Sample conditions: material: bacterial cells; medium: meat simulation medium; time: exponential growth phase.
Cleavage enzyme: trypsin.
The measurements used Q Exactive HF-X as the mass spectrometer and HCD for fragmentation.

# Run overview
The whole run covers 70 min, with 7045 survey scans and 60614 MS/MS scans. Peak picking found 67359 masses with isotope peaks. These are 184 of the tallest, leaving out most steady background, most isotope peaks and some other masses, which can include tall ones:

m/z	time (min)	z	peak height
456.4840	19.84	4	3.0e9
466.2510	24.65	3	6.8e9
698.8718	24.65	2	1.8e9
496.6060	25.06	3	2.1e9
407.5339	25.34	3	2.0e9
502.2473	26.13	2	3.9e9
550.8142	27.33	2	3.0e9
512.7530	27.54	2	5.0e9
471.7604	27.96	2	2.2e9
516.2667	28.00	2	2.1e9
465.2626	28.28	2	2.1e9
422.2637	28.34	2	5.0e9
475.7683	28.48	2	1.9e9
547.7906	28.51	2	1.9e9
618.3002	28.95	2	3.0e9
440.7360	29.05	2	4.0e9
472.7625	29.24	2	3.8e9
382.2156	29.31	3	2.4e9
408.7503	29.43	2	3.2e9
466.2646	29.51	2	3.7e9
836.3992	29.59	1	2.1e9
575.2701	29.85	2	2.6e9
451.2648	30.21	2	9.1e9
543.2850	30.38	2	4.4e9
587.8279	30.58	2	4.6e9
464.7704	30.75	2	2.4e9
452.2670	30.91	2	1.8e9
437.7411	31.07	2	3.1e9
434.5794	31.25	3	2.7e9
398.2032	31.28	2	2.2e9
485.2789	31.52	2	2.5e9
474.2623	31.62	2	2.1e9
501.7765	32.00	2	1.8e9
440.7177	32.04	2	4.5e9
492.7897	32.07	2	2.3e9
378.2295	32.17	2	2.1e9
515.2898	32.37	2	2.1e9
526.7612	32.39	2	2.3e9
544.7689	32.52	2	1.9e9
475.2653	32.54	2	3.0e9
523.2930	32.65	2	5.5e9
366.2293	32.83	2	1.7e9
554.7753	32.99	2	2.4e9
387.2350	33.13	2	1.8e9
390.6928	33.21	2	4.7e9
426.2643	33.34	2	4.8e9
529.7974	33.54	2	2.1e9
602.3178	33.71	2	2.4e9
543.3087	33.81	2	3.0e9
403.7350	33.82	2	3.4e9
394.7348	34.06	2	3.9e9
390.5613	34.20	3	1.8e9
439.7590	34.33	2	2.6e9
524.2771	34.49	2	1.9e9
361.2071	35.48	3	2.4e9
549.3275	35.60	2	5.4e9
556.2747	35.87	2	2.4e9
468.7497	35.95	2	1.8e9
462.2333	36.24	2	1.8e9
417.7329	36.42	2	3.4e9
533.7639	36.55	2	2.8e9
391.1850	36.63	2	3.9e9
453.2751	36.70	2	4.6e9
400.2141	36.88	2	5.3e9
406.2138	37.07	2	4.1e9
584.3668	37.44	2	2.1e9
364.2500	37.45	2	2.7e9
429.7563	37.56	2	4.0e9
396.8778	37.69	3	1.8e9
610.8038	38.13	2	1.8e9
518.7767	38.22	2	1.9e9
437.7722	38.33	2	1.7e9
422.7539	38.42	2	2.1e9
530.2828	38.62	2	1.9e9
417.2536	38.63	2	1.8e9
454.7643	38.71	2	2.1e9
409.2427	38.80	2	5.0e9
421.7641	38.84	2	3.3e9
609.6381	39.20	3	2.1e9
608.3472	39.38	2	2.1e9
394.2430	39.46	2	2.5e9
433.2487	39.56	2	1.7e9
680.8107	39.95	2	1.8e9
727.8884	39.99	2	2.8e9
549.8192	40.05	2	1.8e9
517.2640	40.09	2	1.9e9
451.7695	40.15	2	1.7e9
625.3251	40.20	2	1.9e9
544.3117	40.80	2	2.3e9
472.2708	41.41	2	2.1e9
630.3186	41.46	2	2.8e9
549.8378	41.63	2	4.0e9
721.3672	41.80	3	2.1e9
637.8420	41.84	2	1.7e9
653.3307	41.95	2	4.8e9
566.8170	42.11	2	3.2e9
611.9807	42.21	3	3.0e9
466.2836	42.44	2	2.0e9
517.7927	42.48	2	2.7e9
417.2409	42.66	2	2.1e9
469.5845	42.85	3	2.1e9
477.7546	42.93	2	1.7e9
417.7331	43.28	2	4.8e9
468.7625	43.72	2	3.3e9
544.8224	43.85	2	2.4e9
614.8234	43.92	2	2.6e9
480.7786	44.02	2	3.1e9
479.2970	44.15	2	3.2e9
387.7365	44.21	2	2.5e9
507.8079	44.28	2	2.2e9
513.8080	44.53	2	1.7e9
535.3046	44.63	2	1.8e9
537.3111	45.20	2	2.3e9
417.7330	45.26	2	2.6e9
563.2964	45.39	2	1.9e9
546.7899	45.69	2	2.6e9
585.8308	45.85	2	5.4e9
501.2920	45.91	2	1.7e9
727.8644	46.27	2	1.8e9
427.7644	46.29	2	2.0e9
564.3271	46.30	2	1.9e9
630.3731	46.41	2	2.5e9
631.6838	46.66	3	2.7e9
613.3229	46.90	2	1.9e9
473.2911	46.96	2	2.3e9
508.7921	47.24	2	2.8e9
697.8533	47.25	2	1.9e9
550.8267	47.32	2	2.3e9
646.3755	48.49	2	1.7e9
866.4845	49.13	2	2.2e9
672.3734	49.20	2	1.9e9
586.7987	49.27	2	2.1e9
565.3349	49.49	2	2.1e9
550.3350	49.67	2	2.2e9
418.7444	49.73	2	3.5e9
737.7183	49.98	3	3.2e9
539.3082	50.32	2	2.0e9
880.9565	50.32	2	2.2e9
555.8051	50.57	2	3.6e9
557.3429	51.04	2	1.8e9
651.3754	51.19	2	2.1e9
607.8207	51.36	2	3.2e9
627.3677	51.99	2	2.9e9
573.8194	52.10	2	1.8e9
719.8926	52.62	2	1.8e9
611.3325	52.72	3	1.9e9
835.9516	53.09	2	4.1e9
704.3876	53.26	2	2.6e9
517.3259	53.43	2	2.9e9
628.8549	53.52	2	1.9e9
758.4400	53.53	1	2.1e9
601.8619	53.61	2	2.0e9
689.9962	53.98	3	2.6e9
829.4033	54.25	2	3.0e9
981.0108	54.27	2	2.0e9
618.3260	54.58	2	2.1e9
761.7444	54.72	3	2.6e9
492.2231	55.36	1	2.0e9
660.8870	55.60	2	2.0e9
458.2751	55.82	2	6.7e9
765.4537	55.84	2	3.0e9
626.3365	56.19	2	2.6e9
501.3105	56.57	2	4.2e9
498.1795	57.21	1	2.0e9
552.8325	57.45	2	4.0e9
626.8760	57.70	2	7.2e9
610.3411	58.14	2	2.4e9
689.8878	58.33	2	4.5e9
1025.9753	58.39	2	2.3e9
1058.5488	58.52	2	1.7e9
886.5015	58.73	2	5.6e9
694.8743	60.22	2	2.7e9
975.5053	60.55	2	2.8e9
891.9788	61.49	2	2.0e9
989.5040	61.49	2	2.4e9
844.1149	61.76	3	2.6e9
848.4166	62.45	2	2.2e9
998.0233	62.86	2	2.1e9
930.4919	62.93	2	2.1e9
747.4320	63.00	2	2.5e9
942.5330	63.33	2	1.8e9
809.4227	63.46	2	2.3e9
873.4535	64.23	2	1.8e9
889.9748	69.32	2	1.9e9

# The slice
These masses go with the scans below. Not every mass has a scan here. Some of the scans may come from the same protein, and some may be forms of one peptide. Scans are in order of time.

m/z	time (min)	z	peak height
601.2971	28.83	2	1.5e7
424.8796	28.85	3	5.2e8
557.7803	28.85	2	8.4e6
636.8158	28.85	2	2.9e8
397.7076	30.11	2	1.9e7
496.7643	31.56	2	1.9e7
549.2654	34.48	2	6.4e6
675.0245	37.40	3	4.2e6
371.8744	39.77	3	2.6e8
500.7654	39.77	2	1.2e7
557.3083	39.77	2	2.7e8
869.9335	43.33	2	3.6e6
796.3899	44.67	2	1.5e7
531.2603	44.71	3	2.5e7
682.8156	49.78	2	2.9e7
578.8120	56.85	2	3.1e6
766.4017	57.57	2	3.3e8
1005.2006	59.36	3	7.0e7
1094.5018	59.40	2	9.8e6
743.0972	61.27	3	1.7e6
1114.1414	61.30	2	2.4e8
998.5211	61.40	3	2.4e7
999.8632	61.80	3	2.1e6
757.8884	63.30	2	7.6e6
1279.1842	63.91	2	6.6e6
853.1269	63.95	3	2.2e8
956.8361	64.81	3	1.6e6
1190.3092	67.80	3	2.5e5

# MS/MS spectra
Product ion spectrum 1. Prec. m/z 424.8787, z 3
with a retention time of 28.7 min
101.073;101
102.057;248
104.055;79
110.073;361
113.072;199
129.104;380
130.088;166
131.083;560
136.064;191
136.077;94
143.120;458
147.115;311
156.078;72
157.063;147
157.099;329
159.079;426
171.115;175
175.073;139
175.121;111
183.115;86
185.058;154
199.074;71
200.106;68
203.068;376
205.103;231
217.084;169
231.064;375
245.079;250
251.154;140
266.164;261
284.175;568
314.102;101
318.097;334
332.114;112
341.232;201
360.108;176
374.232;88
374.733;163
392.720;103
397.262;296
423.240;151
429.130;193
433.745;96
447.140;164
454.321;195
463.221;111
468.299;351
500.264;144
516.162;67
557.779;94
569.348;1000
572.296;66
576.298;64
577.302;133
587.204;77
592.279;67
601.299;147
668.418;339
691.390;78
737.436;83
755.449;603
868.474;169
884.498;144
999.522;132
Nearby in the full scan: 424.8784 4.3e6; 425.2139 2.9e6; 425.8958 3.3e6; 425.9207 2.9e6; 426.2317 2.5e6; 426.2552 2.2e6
Peak assignments: y1 147.115, y2 284.175, y3 397.262, y4 468.299, y5 569.348, y6 668.418, y7 755.449, y8 884.498, y9 999.522, y9++ 500.264, y10++ 557.779, y11++ 601.299, b2 159.079, y1-H2O 129.104, y1-NH3 130.088, y2-H2O 266.164, y7-H2O 737.436, y8-H2O++ 433.745, b6-H2O 587.204, a2 131.083, internal SD-CO 175.073, internal SD-H2O 185.058, internal ES-H2O 199.074, internal SD 203.068, internal ES 217.084, internal DD 231.064, internal DE 245.079, internal LH 251.154, internal DES-H2O 314.102, internal SDD 318.097, internal DES 332.114, internal DDE 360.108, internal TALH 423.240, internal SDDE 447.140, Imm-E 102.057, Imm-H 110.073
Candidates:
* ASDDESVTALHK | 0.99
Source protein: Acetolactate synthase, catabolic (C122C_1352, A0ABP2BAJ9)

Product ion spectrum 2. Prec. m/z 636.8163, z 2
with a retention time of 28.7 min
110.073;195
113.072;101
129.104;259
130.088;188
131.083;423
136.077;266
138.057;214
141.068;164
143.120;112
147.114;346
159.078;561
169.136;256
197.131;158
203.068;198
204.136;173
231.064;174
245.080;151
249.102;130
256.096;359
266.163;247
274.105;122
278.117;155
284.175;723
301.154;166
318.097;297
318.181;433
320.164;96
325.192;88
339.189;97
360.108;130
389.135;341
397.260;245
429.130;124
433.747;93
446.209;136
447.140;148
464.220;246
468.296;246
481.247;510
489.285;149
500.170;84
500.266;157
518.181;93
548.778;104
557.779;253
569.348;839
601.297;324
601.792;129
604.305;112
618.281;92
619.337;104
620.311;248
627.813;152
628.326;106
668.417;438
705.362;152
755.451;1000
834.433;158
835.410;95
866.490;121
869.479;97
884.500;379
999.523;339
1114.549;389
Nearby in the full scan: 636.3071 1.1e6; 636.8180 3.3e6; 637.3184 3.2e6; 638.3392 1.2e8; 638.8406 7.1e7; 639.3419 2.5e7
Same neutral mass as scan 1, in a different charge state and at about the same time. Shared peaks include scan 1's y5, y6, y7, y8, y9, y9++, y10++ and y11++.
Peak assignments: y1 147.114, y2 284.175, y3 397.260, y4 468.296, y5 569.348, y6 668.417, y7 755.451, y8 884.500, y9 999.523, y9++ 500.266, y10 1114.549, y10++ 557.779, y11++ 601.297, b2 159.078, b3 274.105, b4 389.135, b5 518.181, y1-H2O 129.104, y1-NH3 130.088, y2-H2O 266.163, y8-H2O 866.490, y8-H2O++ 433.747, y10-H2O++ 548.778, b2-H2O 141.068, b3-H2O 256.096, b5-H2O 500.170, a2 131.083, parent-H2O++ 627.813, internal SD 203.068, internal DD 231.064, internal DE 245.080, internal SDD 318.097, internal DDE 360.108, internal SDDE 447.140, Imm-H 110.073
Candidates:
* ASDDESVTALHK | 0.99
Source protein: Acetolactate synthase, catabolic (C122C_1352, A0ABP2BAJ9)

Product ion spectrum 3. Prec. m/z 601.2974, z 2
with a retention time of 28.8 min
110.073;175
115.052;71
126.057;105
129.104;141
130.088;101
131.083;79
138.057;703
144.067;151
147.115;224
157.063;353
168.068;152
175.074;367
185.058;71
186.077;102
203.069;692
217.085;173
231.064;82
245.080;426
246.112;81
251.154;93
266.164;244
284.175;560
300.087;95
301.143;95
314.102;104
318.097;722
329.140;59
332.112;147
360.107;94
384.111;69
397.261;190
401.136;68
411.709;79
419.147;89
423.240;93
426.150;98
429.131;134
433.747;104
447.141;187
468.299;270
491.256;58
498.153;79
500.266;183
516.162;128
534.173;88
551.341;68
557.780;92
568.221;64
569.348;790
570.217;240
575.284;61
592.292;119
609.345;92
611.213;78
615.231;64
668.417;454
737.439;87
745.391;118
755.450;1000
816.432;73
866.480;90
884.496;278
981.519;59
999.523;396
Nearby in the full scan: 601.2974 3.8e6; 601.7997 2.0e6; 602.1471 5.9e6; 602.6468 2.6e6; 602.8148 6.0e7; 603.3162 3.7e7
Against scan 1, this peptide measures about 71.03 Da lighter. The two peak together, so the shorter may have broken off the longer in the ion source. Recurring here: that scan's y4, y5, y6, y7, y8, y9, y9++ and y10++.
Peak assignments: y1 147.115, y2 284.175, y3 397.261, y4 468.299, y5 569.348, y6 668.417, y7 755.450, y8 884.496, y9 999.523, y9++ 500.266, y10++ 557.780, b2 203.069, b3 318.097, b4 447.141, b5 534.173, y1-H2O 129.104, y1-NH3 130.088, y2-H2O 266.164, y5-H2O 551.341, y7-H2O 737.439, y8-H2O 866.480, y8-H2O++ 433.747, y9-H2O 981.519, y9-H2O++ 491.256, b2-H2O 185.058, b3-H2O 300.087, b4-H2O 429.131, b5-H2O 516.162, b6-H2O 615.231, a2 175.074, a4 419.147, parent-H2O++ 592.292, internal ES 217.085, internal DD 231.064, internal DE 245.080, internal LH 251.154, internal DES-H2O 314.102, internal DES 332.112, internal DDE 360.107, internal TALH 423.240, Imm-H 110.073
Candidates:
* SDDESVTALHK | 0.99
Source protein: Acetolactate synthase, catabolic (C122C_1352, A0ABP2BAJ9)

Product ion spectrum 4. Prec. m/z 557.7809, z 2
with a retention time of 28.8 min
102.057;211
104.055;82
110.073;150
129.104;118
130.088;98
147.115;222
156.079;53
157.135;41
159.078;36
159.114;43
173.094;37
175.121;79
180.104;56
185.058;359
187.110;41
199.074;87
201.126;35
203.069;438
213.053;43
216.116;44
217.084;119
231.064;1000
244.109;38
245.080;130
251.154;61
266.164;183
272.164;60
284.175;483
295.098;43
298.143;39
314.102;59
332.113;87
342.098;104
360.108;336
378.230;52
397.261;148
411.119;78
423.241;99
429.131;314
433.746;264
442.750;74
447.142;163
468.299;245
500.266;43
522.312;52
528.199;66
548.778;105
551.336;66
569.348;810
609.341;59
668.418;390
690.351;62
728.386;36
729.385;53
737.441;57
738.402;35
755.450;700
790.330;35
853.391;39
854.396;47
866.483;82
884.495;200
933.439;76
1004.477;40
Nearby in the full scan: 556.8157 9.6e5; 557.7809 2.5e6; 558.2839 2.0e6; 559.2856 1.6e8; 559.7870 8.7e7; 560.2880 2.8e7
Compared with scan 3, this peptide measures about 87.03 Da lighter. The two peak together, so the shorter may have broken off the longer in the ion source. Shared peaks include scan 3's y2, y3, y4, y5, y6, y7, y8 and y9++. Shifted by that mass: that scan's b3 to 231.064 (b2 here), b4 to 360.108 (b3 here), b5 to 447.142 (b4 here).
Peak assignments: y1 147.115, y2 284.175, y3 397.261, y4 468.299, y5 569.348, y6 668.418, y7 755.450, y7++ 378.230, y8 884.495, y8++ 442.750, y9++ 500.266, b2 231.064, b3 360.108, b4 447.142, y1-H2O 129.104, y1-NH3 130.088, y2-H2O 266.164, y5-H2O 551.336, y7-H2O 737.441, y8-H2O 866.483, y8-H2O++ 433.746, b2-H2O 213.053, b3-H2O 342.098, b4-H2O 429.131, b5-H2O 528.199, a2 203.069, a3 332.113, parent-H2O++ 548.778, internal SV-CO 159.114, internal TA 173.094, internal SV 187.110, internal ES-H2O 199.074, internal VT 201.126, internal ES 217.084, internal DE 245.080, internal LH 251.154, internal VTA 272.164, internal TALH 423.241, Imm-E 102.057, Imm-H 110.073
Candidates:
* DDESVTALHK | 0.99
Source protein: Acetolactate synthase, catabolic (C122C_1352, A0ABP2BAJ9)

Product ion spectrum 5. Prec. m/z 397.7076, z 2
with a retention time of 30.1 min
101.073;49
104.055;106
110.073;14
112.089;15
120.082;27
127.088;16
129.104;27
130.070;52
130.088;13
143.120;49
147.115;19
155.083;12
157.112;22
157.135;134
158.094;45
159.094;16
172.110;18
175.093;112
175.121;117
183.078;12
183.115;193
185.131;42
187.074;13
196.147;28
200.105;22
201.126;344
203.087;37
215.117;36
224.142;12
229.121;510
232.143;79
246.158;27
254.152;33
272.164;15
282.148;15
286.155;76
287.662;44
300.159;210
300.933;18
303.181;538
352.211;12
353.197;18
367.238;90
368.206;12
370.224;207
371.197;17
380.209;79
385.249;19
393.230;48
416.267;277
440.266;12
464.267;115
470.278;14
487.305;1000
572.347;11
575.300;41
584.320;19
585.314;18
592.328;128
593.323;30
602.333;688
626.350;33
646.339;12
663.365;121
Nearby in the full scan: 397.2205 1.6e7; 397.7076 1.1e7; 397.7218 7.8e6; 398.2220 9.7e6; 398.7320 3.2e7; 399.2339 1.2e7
Peak assignments: y1 175.121, y2 246.158, y3 393.230, y4 464.267, y5 592.328, y6 663.365, b2 203.087, y1-H2O 157.112, y1-NH3 158.094, y5-NH3 575.300, y6-NH3 646.339, a2 175.093, Imm-Q 101.073, Imm-M 104.055, Imm-R-NH3 112.089, Imm-F 120.082
Candidates:
* MAQAFAR | 0.95
Source protein: Acetolactate synthase, catabolic (C122C_1352, A0ABP2BAJ9)

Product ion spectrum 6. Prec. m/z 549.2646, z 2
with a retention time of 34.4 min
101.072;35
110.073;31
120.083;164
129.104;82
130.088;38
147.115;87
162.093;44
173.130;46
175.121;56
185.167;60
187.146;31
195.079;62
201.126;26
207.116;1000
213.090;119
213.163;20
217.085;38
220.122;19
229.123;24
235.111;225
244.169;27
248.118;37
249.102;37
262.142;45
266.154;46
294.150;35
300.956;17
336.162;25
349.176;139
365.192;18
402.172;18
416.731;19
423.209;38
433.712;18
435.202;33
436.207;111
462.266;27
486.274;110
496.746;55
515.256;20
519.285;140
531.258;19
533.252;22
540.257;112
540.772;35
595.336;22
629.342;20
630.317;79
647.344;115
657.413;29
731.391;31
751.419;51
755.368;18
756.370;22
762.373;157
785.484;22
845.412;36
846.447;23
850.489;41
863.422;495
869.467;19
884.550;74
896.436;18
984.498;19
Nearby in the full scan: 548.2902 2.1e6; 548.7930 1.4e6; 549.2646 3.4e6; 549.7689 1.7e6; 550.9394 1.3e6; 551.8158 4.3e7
Peak assignments: y1 147.115, y2 262.142, y3 349.176, y4 462.266, y5 519.285, y6 647.344, y7 762.373, y8 863.422, b2 235.111, b3 336.162, y1-H2O 129.104, y1-NH3 130.088, y6-NH3 630.317, y8-H2O 845.412, y8-H2O++ 423.209, y9-H2O++ 496.746, a2 207.116, parent-H2O++ 540.257, internal LS-CO 173.130, internal LS 201.126, internal TD 217.085, Imm-Q 101.072, Imm-F 120.083
Candidates:
* SFTDQGLSDK | 0.99
Source protein: Homocysteine S-methyltransferase (C122C_1879, A0ABN1PZZ0)

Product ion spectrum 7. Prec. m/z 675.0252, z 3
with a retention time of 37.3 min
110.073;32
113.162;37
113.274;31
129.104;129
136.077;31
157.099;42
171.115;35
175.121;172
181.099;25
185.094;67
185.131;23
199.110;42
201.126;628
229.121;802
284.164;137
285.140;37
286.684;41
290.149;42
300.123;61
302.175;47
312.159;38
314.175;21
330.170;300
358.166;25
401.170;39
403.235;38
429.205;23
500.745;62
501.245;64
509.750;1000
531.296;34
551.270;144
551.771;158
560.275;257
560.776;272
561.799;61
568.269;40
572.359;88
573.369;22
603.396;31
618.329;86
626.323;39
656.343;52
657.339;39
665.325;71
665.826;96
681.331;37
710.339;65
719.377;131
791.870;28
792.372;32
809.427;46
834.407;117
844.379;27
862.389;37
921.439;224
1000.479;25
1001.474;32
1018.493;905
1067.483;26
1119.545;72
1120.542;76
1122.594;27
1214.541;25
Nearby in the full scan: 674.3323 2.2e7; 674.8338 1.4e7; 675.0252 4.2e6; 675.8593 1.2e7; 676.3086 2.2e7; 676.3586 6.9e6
Peak assignments: y1 175.121, y5 572.359, y5++ 286.684, y13++ 710.339, y14++ 791.870, b5 603.396, Imm-Y 136.077, y14++ iso1 792.372
Candidates:
* KIVVYPNAGDDYDPATKR as its M+1 isotope | 0.50
Source protein: Homocysteine S-methyltransferase (C122C_1879, A0ABN1PZZ0), if the peptide is right

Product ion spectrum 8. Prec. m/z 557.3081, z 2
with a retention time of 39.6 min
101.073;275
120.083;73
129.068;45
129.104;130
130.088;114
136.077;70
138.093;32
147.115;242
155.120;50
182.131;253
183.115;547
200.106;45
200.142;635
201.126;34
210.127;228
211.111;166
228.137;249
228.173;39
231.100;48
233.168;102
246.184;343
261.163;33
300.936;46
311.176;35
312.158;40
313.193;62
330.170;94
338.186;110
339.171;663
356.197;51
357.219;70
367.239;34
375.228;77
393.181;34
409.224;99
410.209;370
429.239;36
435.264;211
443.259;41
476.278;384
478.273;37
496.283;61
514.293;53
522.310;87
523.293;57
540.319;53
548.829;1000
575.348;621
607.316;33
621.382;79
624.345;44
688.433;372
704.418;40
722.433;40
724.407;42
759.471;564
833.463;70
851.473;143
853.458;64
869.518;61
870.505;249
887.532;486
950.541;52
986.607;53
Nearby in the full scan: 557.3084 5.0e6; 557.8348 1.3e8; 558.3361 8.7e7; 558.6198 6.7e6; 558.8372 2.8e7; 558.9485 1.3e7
Peak assignments: y1 147.115, y6 724.407, y7 853.458, b2 261.163, y1-NH3 130.088, a2 233.168, Imm-F 120.083
Candidates:
* LFETLEHPK | 0.90
Source protein: Acetolactate synthase, catabolic (C122C_1352, A0ABP2BAJ9)

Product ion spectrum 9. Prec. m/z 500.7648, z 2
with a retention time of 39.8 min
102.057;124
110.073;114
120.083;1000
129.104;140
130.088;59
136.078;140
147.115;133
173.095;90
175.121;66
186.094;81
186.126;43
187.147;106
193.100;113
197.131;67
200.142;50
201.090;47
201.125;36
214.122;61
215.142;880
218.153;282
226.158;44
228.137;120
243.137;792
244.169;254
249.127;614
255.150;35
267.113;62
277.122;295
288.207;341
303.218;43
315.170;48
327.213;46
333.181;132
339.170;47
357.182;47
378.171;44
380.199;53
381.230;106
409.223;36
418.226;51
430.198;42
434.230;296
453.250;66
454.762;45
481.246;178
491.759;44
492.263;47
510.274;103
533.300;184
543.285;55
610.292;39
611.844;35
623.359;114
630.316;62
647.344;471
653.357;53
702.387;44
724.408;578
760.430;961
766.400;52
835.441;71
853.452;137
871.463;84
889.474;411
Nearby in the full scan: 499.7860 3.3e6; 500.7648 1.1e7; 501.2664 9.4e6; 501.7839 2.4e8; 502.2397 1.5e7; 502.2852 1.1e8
Against scan 8, this peptide measures about 113.09 Da lighter. The two peak together, so the shorter may have broken off the longer in the ion source. The peaks in common include scan 8's y1, y6 and y7.
Peak assignments: y1 147.115, y2 244.169, y3 381.230, y4 510.274, y5 623.359, y6 724.408, y7 853.452, b2 277.122, b3 378.171, y1-H2O 129.104, y1-NH3 130.088, y2-H2O 226.158, y4-H2O 492.263, y7-H2O 835.441, y7-H2O++ 418.226, a2 249.127, parent-H2O++ 491.759, internal LEH 380.199, internal TLEH 481.246, Imm-E 102.057, Imm-H 110.073, Imm-F 120.083
Candidates:
* FETLEHPK | 0.99
Source protein: Acetolactate synthase, catabolic (C122C_1352, A0ABP2BAJ9)

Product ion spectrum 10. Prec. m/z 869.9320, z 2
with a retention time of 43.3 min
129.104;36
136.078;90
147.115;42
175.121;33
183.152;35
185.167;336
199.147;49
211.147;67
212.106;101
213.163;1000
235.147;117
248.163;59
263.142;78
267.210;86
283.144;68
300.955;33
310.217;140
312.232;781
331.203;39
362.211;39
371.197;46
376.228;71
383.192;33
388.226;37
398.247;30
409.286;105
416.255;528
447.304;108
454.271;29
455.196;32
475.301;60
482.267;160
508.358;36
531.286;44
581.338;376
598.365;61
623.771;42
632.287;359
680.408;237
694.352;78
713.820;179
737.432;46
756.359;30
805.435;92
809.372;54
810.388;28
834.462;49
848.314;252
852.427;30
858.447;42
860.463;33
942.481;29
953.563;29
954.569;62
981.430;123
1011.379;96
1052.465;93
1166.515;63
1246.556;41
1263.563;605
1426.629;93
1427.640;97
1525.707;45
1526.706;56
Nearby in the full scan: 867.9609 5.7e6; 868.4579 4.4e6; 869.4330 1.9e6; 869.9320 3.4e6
Peak assignments: y1 147.115, y2 248.163, y4 416.255, y5 531.286, y6 694.352, y7 809.372, y9 981.430, y10 1052.465, y11 1166.515, y12 1263.563, y12++ 632.287, y13 1426.629, y13++ 713.820, y14 1525.707, b2 213.163, b3 312.232, b4 475.301, y1-H2O 129.104, y4-H2O 398.247, y12-NH3++ 623.771, a2 185.167, a4 447.304, internal VV 199.147, internal PN 212.106, internal VY-CO 235.147, internal VY 263.142, internal PNA 283.144, internal VVY 362.211, internal PNAGD 455.196, Imm-Y 136.078, y13 iso1 1427.640, y14 iso1 1526.706
Candidates:
* IVVYPNAGDDYDPATK as its M+1 isotope | 0.99
Source protein: Homocysteine S-methyltransferase (C122C_1879, A0ABN1PZZ0)

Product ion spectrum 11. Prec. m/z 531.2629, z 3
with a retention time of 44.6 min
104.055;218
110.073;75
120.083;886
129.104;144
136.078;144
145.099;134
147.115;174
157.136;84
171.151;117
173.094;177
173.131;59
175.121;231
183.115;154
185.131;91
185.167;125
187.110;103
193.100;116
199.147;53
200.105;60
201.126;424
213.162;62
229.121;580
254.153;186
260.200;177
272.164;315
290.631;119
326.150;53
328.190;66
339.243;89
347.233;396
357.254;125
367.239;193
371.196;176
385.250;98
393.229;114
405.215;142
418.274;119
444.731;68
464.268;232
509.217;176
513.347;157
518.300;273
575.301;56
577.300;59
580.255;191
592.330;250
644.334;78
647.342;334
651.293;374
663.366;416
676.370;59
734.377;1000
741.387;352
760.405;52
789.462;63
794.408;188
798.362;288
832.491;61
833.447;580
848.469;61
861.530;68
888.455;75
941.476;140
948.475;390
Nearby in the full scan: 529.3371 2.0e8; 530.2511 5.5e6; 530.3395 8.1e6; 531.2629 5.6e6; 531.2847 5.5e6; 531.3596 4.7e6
Relative to scan 5, the neutral mass is about 797.37 Da heavier. Shared peaks include that scan's y1, y3, y4, y5 and y6.
Peak assignments: y1 175.121, y3 393.229, y4 464.268, y5 592.330, y6 663.366, y7 794.408, y8 941.476, b4 509.217, b5 580.255, b5++ 290.631, b6 651.293, b6++ 326.150, b7 798.362, y5-NH3 575.301, Imm-M 104.055, Imm-H 110.073, Imm-F 120.083
Candidates:
* HEQNAAFMAQAFAR | 0.90
Source protein: Acetolactate synthase, catabolic (C122C_1352, A0ABP2BAJ9)
Further peaks fit a co-eluting peptide: LDVSELTER, charge 2, m/z 531.29; its peaks: b2 229.121, b3 328.190, y3 405.215, y4 518.300, y5 647.342, y6 734.377, y7 833.447, y8 948.475

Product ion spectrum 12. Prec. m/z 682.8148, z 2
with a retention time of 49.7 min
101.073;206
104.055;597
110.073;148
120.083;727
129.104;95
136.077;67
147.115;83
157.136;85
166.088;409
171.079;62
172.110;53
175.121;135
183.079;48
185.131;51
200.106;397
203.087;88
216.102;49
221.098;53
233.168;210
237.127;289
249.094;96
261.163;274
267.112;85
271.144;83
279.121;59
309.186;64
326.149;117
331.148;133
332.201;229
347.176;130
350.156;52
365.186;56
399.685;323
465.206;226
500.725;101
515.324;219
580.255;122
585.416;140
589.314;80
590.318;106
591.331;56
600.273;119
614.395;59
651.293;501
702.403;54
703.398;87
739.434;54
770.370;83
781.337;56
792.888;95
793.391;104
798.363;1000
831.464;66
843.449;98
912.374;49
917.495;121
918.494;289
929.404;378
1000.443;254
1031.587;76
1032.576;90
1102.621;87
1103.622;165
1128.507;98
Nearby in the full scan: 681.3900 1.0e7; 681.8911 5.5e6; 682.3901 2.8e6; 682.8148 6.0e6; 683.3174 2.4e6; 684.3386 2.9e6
Compared with scan 11, this peptide measures about 227.15 Da lighter. Shared peaks include scan 11's b5, b6, b6++ and b7. Moved by the same mass: that scan's y5 to 365.186 (y3 here).
Peak assignments: y1 166.088, y2 237.127, y3 365.186, b2 267.112, b5 580.255, b6 651.293, b6++ 326.149, b7 798.363, b7++ 399.685, b8 929.404, b8++ 465.206, b9 1000.443, b9++ 500.725, b10 1128.507, b11++ 600.273, y3-H2O 347.176, b7-NH3 781.337, b8-NH3 912.374, a7 770.370, internal AQ-CO 172.110, internal AQ 200.106, internal MA 203.087, internal AQA 271.144, internal FM 279.121, internal MAQ 331.148, internal AFM 350.156, Imm-Q 101.073, Imm-M 104.055, Imm-H 110.073, Imm-F 120.083
Candidates:
* HEQNAAFMAQAF | 0.99
Source protein: Acetolactate synthase, catabolic (C122C_1352, A0ABP2BAJ9)

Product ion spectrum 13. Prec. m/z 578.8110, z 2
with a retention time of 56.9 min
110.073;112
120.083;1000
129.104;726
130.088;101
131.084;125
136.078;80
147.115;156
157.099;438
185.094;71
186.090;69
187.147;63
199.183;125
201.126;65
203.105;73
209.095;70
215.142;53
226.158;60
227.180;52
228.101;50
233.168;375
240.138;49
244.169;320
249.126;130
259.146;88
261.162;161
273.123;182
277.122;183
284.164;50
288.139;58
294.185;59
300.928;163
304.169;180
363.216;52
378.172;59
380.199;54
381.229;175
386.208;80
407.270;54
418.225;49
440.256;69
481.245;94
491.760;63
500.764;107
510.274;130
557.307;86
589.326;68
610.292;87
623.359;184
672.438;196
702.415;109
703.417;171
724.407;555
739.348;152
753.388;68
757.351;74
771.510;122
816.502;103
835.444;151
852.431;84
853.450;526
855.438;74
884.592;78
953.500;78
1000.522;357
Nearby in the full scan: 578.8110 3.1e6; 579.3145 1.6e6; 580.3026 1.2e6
Compared with scan 8, the neutral mass is about 43.01 Da heavier. Recurring here: scan 8's y1, y6 and y7. Shifted by that mass: scan 8's b2 to 304.169.
Peak assignments: y1 147.115, y2 244.169, y3 381.229, y4 510.274, y5 623.359, y6 724.407, y7 853.450, y8 1000.522, y8++ 500.764, b1 157.099, b2 304.169, y1-NH3 130.088, y2-H2O 226.158, y3-H2O 363.216, y7-H2O 835.444, y7-H2O++ 418.225, y8-H2O++ 491.760, a1 129.104, internal TL-CO 187.147, internal TL 215.142, internal FE-CO 249.126, internal FE 277.122, internal FET 378.172, internal LEH 380.199, internal TLEH 481.245, Imm-H 110.073, Imm-F 120.083
Candidates:
* (carb)-LFETLEHPK | 0.85
Source protein: Acetolactate synthase, catabolic (C122C_1352, A0ABP2BAJ9)

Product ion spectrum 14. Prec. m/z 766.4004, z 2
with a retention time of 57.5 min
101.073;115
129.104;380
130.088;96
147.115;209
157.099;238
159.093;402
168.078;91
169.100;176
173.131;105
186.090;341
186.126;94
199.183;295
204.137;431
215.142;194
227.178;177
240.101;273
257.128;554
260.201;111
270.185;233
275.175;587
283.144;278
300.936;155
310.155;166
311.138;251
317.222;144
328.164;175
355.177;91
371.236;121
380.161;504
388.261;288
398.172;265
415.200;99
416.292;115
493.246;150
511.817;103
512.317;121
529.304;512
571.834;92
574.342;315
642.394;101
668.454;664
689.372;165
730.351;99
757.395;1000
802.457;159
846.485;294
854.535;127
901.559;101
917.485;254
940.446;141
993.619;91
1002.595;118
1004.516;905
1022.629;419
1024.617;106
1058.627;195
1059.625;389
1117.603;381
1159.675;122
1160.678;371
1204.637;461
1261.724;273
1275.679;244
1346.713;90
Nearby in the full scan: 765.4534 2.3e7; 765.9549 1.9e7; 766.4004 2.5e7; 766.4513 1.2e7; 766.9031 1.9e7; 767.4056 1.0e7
Peak assignments: y1 147.115, y2 204.137, y3 275.175, y4 388.261, y5 574.342, y6 689.372, y7 802.457, y8 917.485, y9 1004.516, y10 1117.603, y11 1204.637, y12 1275.679, y13 1346.713, b2 186.090, b3 257.128, b4 328.164, b5 415.200, b8 730.351, y1-H2O 129.104, y1-NH3 130.088, y2-H2O 186.126, y4-NH3 371.236, b2-H2O 168.078, b3-NH3 240.101, b4-H2O 310.155, b4-NH3 311.138, b5-NH3 398.172, b10-H2O 940.446, a1 101.073, parent-H2O++ 757.395, Imm-W 159.093
Candidates:
* QGAASLSDLDWLAGK | 0.99
Source protein: Acetolactate synthase, catabolic (C122C_1352, A0ABP2BAJ9)
Further peaks fit a co-eluting peptide: GVLTTGTEIEIVGLK, charge 2, m/z 765.45; its peaks: b2 157.099, y2 260.201, b3 270.185, y3 317.222, y4 416.292, b6 529.304, y10 1058.627, y11 1159.675

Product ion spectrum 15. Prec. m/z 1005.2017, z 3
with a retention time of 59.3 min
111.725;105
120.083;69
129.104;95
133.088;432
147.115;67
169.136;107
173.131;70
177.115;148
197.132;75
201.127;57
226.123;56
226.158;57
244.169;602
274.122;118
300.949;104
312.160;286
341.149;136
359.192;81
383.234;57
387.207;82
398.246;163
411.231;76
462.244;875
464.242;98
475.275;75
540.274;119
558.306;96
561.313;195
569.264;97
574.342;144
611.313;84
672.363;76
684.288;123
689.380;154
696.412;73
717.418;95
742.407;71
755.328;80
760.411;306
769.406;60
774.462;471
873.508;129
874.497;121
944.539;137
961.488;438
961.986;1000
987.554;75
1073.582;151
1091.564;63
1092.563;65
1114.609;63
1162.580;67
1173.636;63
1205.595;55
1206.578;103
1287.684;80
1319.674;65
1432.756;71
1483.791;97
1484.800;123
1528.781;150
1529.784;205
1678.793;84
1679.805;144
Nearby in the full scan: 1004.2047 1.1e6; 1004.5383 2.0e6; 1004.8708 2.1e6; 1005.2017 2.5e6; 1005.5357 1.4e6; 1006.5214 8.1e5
Peak assignments: y1 147.115, y4 462.244, y5 561.313, y6 689.380, y7 760.411, y8 873.508, y9 944.539, y10 1073.582, y12 1287.684, y14 1483.791, y14++ 742.407, b5 475.275, b6 574.342, b8 774.462, b11 1114.609, b15 1528.781, y1-H2O 129.104, y2-NH3 201.127, y4-CH4SO 398.246, y7-CH4SO 696.412, y15-NH3++ 769.406, b19-NH3++ 961.488, internal PVD 312.160, internal PQD 341.149, internal PVDV 411.231, internal PVDVE 540.274, internal PQDID 569.264, internal PVDVEA 611.313, internal PQDIDD 684.288, Imm-F 120.083, b19-NH3++ iso1 961.986, y14 iso1 1484.800, b15 iso1 1529.784
Candidates:
* KGAAFVSLPQDIDDAPVDVEALAQVPM(ox)AK as its M+2 isotope | 0.85
Source protein: Acetolactate synthase, catabolic (C122C_1352, A0ABP2BAJ9)

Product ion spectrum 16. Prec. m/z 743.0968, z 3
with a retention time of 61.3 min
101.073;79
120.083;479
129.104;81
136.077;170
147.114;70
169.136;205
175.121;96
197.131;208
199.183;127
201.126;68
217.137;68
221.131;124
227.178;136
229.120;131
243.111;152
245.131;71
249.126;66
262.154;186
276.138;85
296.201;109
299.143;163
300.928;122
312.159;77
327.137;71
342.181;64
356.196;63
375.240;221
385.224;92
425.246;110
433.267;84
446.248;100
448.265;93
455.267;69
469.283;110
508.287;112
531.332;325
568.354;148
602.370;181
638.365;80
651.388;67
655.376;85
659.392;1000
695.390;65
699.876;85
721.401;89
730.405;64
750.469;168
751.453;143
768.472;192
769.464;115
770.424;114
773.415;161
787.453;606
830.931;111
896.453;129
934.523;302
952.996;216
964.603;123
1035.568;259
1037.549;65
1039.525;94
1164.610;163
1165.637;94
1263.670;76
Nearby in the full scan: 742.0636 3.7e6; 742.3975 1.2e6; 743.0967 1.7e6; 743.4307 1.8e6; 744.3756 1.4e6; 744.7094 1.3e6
Peak assignments: y1 175.121, y2 262.154, y3 375.240, y5 531.332, y6 602.370, y7 659.392, y8 787.453, y9 934.523, y10 1035.568, y11 1164.610, y14++ 730.405, b2 227.178, b4 469.283, b5 568.354, b7 768.472, b9 964.603, y2-NH3 245.131, y8-NH3 770.424, y8-H2O++ 385.224, y14-H2O++ 721.401, b6-NH3 638.365, a2 199.183, internal PV-CO 169.136, internal PV 197.131, internal SL 201.126, internal TF-CO 221.131, internal VE 229.120, internal NQ 243.111, internal TF 249.126, internal FQ 276.138, internal PVV 296.201, internal NQV 342.181, internal LNQ 356.196, internal PVVE 425.246, internal LNQV 455.267, Imm-Q 101.073, Imm-F 120.083
Candidates:
* LLNQVSLPVVETFQGAGVISR | 0.99
Source protein: Acetolactate synthase, catabolic (C122C_1352, A0ABP2BAJ9)

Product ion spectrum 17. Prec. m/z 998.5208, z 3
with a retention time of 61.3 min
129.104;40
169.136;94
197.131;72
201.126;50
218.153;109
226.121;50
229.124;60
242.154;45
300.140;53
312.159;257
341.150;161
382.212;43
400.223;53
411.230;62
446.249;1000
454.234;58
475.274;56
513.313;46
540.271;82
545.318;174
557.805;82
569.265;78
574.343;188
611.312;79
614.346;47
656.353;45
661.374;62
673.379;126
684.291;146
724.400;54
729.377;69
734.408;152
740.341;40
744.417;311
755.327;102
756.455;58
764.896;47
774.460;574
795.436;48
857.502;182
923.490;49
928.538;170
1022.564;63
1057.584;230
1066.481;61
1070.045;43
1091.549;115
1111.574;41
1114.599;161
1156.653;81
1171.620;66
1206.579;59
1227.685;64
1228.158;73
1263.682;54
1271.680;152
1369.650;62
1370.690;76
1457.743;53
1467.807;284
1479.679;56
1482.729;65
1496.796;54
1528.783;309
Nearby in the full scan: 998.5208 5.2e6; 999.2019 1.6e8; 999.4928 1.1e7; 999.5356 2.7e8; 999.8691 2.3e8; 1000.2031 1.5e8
Peak assignments: y2 218.153, y4 446.249, y5 545.318, y6 673.379, y7 744.417, y8 857.502, y9 928.538, b5 475.274, b6 574.343, b7 661.374, b8 774.460, b11 1114.599, b11++ 557.805, b12 1227.685, b12++ 614.346, b14 1457.743, b14++ 729.377, b15 1528.783, b15++ 764.896, y1-H2O 129.104, y2-NH3 201.126, y6-NH3 656.353, y14-H2O++ 724.400, b8-H2O 756.455, internal VP-CO 169.136, internal VP 197.131, internal PQ 226.121, internal PMA 300.140, internal PQD 341.150, internal LPQD 454.234, internal PQDID 569.265, internal PQDIDD 684.291
Candidates:
* KGAAFVSLPQDIDDAP(ox)VDVE(-h2o)ALAQVPMAK | 0.40
Source protein: Acetolactate synthase, catabolic (C122C_1352, A0ABP2BAJ9), if the peptide is right

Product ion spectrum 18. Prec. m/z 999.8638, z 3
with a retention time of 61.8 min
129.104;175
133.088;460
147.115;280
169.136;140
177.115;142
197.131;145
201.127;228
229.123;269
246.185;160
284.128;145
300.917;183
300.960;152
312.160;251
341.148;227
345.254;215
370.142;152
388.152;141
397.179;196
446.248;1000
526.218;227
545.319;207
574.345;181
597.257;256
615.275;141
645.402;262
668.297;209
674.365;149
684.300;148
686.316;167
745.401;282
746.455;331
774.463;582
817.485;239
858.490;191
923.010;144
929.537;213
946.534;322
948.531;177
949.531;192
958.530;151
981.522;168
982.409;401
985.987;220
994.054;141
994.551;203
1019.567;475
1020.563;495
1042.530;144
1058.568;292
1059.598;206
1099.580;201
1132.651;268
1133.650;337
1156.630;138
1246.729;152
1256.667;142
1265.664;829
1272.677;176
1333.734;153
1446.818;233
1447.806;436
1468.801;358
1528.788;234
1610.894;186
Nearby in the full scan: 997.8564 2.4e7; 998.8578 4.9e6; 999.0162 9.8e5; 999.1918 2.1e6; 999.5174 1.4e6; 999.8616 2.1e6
Peak assignments: y1 147.115, y4 446.248, y5 545.319, y6 674.365, y7 745.401, y8 858.490, y9 929.537, y10 1058.568, y12 1272.677, y14 1468.801, b6 574.345, b8 774.463, b15 1528.788, y1-H2O 129.104, y2-NH3 201.127, internal DAP 284.128, internal PVD 312.160, internal PQD 341.148
Candidates:
* KGAAFVSLPQDIDDAPVDVEALAQ(deam)VPMAK as its M+1 isotope | 0.85
Source protein: Acetolactate synthase, catabolic (C122C_1352, A0ABP2BAJ9)

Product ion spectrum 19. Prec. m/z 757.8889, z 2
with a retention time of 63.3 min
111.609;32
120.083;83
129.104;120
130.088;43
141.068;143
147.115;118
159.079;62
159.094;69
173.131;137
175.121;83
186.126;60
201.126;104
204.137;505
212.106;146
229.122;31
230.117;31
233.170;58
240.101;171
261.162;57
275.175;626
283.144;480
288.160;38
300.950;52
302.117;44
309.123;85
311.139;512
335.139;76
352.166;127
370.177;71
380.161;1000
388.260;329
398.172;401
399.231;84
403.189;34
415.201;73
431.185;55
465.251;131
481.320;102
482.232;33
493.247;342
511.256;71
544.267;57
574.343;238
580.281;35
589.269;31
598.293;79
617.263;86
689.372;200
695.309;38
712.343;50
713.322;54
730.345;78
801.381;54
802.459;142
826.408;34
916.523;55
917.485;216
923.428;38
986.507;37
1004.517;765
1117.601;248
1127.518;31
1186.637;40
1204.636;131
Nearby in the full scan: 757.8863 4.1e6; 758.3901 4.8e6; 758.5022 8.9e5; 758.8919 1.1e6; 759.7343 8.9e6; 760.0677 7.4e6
Relative to scan 14, the neutral mass is about 17.02 Da lighter. Recurring here: that scan's y4, y5, y6, y7, y8, y9, y10 and y11. Shifted by that mass: scan 14's b3 to 240.101, b4 to 311.139, b5 to 398.172, b8 to 713.322.
Peak assignments: y1 147.115, y2 204.137, y3 275.175, y4 388.260, y5 574.343, y6 689.372, y7 802.459, y8 917.485, y9 1004.517, y10 1117.601, y11 1204.636, b3 240.101, b4 311.139, b5 398.172, b6 511.256, b7 598.293, b8 713.322, b9 826.408, b11 1127.518, y1-H2O 129.104, y1-NH3 130.088, y2-H2O 186.126, y9-H2O 986.507, b5-H2O 380.161, b6-H2O 493.247, b7-H2O 580.281, b8-H2O 695.309, b10-H2O 923.428, a2 141.068, a3 212.106, a4 283.144, a5 370.177, internal AS 159.079, internal SL-CO 173.131, internal SL 201.126, internal DL 229.122, internal AAS 230.117, internal SLS 288.160, internal DW 302.117, internal SLSD 403.189, internal LDW 415.201, internal SDLD 431.185, Imm-W 159.094
Candidates:
* (pyro)-QGAASLSDLDWLAGK | 0.99
Source protein: Acetolactate synthase, catabolic (C122C_1352, A0ABP2BAJ9)

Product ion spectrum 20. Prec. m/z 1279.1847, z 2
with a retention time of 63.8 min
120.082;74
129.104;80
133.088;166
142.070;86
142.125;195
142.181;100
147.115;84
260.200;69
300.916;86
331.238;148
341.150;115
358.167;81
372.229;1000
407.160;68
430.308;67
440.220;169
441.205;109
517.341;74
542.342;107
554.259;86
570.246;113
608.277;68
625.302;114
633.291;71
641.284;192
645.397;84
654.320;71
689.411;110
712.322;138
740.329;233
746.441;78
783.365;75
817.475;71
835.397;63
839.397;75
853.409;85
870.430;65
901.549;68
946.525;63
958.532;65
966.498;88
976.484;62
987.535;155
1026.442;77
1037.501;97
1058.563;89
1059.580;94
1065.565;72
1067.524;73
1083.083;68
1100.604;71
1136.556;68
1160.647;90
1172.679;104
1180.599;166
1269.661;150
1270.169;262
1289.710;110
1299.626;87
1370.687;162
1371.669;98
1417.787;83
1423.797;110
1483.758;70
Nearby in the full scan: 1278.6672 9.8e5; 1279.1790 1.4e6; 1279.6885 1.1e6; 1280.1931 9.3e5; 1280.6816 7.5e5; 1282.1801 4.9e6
Peak assignments: y1 147.115, y4 372.229, y6 542.342, y7 689.411, y9 901.549, y12 1172.679, y14 1423.797, b4 407.160, b8 835.397, y1-H2O 129.104, y23-NH3++ 1160.647, parent-H2O++ 1270.169, Imm-F 120.082
Candidates:
* YGADIVTDSLVNHGVDLVFGIPGAK | 0.90
Source protein: Acetolactate synthase, catabolic (C122C_1352, A0ABP2BAJ9)

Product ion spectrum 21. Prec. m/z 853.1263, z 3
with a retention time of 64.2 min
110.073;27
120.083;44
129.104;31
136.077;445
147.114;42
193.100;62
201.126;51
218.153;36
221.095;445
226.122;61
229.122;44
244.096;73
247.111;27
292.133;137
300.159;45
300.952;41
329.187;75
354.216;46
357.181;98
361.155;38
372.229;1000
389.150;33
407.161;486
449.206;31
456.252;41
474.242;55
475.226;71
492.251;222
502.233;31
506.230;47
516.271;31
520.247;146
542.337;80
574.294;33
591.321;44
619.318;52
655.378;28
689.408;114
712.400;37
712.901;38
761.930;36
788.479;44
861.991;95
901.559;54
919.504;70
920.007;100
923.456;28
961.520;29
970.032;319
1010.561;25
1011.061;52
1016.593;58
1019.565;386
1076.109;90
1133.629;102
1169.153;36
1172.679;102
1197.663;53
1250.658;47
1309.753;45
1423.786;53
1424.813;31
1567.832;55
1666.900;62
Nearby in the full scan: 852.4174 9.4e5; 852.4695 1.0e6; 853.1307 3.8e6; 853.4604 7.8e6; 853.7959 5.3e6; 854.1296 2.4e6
Same neutral mass as scan 20, in a different charge state and at about the same time. Shared peaks include scan 20's b4, y1, y4, y6, y7, y9, y12 and y14.
Peak assignments: y1 147.114, y2 218.153, y4 372.229, y6 542.337, y7 689.408, y8 788.479, y9 901.559, y10 1016.593, y12 1172.679, y13 1309.753, y13++ 655.378, y14 1423.786, y14++ 712.400, y15++ 761.930, y17++ 861.991, y18++ 919.504, y19++ 970.032, y20++ 1019.565, y21++ 1076.109, y22++ 1133.629, y23++ 1169.153, y24++ 1197.663, b2 221.095, b3 292.133, b4 407.161, b5 520.247, b6 619.318, y1-H2O 129.104, y2-NH3 201.126, y4-H2O 354.216, y19-NH3++ 961.520, y20-H2O++ 1010.561, y20-NH3++ 1011.061, b4-H2O 389.150, b5-H2O 502.233, a2 193.100, a5 492.251, a6 591.321, internal PGA 226.122, internal DI 229.122, internal GAD 244.096, internal ADI 300.159, internal GADI 357.181, Imm-H 110.073, Imm-F 120.083, Imm-Y 136.077, y14++ iso1 712.901, y18++ iso1 920.007
Candidates:
* YGADIVTDSLVNHGVDLVFGIPGAK | 0.99
Source protein: Acetolactate synthase, catabolic (C122C_1352, A0ABP2BAJ9)

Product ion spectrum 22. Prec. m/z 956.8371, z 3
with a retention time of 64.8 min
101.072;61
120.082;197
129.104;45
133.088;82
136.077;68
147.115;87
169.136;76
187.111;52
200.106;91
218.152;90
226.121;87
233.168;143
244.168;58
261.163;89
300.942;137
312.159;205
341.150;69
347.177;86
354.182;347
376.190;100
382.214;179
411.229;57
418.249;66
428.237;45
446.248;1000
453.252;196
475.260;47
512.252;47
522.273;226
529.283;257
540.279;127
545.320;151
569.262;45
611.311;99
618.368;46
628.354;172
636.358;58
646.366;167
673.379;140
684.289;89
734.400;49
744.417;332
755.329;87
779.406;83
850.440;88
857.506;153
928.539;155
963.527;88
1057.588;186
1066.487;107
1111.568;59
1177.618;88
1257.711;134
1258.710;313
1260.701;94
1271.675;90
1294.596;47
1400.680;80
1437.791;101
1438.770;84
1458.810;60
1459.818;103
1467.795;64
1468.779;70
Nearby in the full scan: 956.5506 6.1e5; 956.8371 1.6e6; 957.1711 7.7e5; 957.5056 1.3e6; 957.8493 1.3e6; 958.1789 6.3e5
Peak assignments: y1 147.115, y2 218.152, y5 545.320, y6 673.379, y7 744.417, y8 857.506, y9 928.539, y10 1057.588, y12 1271.675, y14 1467.795, y14++ 734.400, y21++ 1111.568, b3 200.106, b4 347.177, b5 446.248, b7 646.366, b14 1400.680, y1-H2O 129.104, b5-H2O 428.237, b7-H2O 628.354, a2 101.072, a5 418.249, a7 618.368, internal VS 187.111, internal PQ 226.121, internal PVD 312.159, internal PQD 341.150, internal PVDV 411.229, internal PQDID 569.262, internal PVDVEA 611.311, internal PQDIDD 684.289, Imm-F 120.082
Candidates:
* GAAFVSLPQDIDDAPVDVEALAQVPMAK as its M+1 isotope | 0.98
Source protein: Acetolactate synthase, catabolic (C122C_1352, A0ABP2BAJ9)

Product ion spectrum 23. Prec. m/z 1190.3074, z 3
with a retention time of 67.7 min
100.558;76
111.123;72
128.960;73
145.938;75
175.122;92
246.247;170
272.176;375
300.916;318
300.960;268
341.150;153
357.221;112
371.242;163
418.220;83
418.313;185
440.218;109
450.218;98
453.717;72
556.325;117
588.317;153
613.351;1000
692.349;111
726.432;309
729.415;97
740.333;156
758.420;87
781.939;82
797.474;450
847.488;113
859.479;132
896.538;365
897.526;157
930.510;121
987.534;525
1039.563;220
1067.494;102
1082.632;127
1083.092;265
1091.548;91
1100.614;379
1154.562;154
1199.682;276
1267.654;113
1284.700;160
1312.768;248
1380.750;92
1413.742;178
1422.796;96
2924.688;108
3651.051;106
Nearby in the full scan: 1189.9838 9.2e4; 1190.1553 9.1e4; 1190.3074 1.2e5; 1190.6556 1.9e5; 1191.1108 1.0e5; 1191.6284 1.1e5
Peak assignments: y1 175.122, y2 272.176, y3 371.242, y5 556.325, y6 613.351, y7 726.432, y8 797.474, y9 896.538, y11 1082.632, y13 1284.700, y14 1413.742, b4 357.221, b8 729.415, b12 1039.563, b16 1422.796, y13-NH3 1267.654
Candidates:
* TGVVIATSGPGVGNLVTGLMTASAESDSVVAIGGQVPR as its M+1 isotope | 0.85
Source protein: Acetolactate synthase, catabolic (C122C_1352, A0ABP2BAJ9)

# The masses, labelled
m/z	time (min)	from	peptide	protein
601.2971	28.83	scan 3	SDDESVTALHK	Acetolactate synthase, catabolic (A0ABP2BAJ9)
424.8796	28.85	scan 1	ASDDESVTALHK	Acetolactate synthase, catabolic (A0ABP2BAJ9)
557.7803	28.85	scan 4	DDESVTALHK	Acetolactate synthase, catabolic (A0ABP2BAJ9)
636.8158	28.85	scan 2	ASDDESVTALHK	Acetolactate synthase, catabolic (A0ABP2BAJ9)
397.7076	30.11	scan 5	MAQAFAR	Acetolactate synthase, catabolic (A0ABP2BAJ9)
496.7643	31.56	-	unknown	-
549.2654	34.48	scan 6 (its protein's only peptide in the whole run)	SFTDQGLSDK	Homocysteine S-methyltransferase (A0ABN1PZZ0) (rests on one peptide)
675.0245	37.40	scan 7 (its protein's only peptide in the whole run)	KIVVYPNAGDDYDPATKR as its M+1 isotope (only a guess)	Homocysteine S-methyltransferase (A0ABN1PZZ0), if the peptide is right (rests on one peptide)
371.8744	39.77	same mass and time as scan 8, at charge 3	LFETLEHPK	Acetolactate synthase, catabolic (A0ABP2BAJ9)
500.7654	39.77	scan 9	FETLEHPK	Acetolactate synthase, catabolic (A0ABP2BAJ9)
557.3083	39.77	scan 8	LFETLEHPK	Acetolactate synthase, catabolic (A0ABP2BAJ9)
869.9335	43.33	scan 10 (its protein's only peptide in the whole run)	IVVYPNAGDDYDPATK as its M+1 isotope	Homocysteine S-methyltransferase (A0ABN1PZZ0) (rests on one peptide)
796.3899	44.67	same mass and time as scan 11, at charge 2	HEQNAAFMAQAFAR	Acetolactate synthase, catabolic (A0ABP2BAJ9)
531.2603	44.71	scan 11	HEQNAAFMAQAFAR	Acetolactate synthase, catabolic (A0ABP2BAJ9)
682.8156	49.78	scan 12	HEQNAAFMAQAF	Acetolactate synthase, catabolic (A0ABP2BAJ9)
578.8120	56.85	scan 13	(carb)-LFETLEHPK	Acetolactate synthase, catabolic (A0ABP2BAJ9)
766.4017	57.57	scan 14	QGAASLSDLDWLAGK	Acetolactate synthase, catabolic (A0ABP2BAJ9)
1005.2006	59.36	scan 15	KGAAFVSLPQDIDDAPVDVEALAQVPM(ox)AK as its M+2 isotope	Acetolactate synthase, catabolic (A0ABP2BAJ9)
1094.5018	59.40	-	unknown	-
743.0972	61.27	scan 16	LLNQVSLPVVETFQGAGVISR	Acetolactate synthase, catabolic (A0ABP2BAJ9)
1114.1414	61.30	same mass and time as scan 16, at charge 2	LLNQVSLPVVETFQGAGVISR	Acetolactate synthase, catabolic (A0ABP2BAJ9)
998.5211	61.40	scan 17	KGAAFVSLPQDIDDAP(ox)VDVE(-h2o)ALAQVPMAK (only a guess)	Acetolactate synthase, catabolic (A0ABP2BAJ9), if the peptide is right
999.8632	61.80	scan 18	KGAAFVSLPQDIDDAPVDVEALAQ(deam)VPMAK as its M+1 isotope	Acetolactate synthase, catabolic (A0ABP2BAJ9)
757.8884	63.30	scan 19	(pyro)-QGAASLSDLDWLAGK	Acetolactate synthase, catabolic (A0ABP2BAJ9)
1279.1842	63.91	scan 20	YGADIVTDSLVNHGVDLVFGIPGAK	Acetolactate synthase, catabolic (A0ABP2BAJ9)
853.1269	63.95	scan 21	YGADIVTDSLVNHGVDLVFGIPGAK	Acetolactate synthase, catabolic (A0ABP2BAJ9)
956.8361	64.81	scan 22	GAAFVSLPQDIDDAPVDVEALAQVPMAK as its M+1 isotope	Acetolactate synthase, catabolic (A0ABP2BAJ9)
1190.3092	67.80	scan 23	TGVVIATSGPGVGNLVTGLMTASAESDSVVAIGGQVPR as its M+1 isotope	Acetolactate synthase, catabolic (A0ABP2BAJ9)

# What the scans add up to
- Scans 1, 2, 3, 4, 5, 8, 9, 11, 12, 13, 14, 15, 16, 18, 19, 20, 21, 22 and 23: 14 peptides of Acetolactate synthase, catabolic (C122C_1352, A0ABP2BAJ9). These scans cover residues 6-30, 34-42, 55-68, 73-110, 159-202 and 217-249 of its 561 residues. Scan 17 may belong here too.
- Scans 6 and 10: 2 peptides of Homocysteine S-methyltransferase (C122C_1879, A0ABN1PZZ0). These scans cover residues 73-82 and 242-257 of its 306 residues. Scan 7 may belong here too.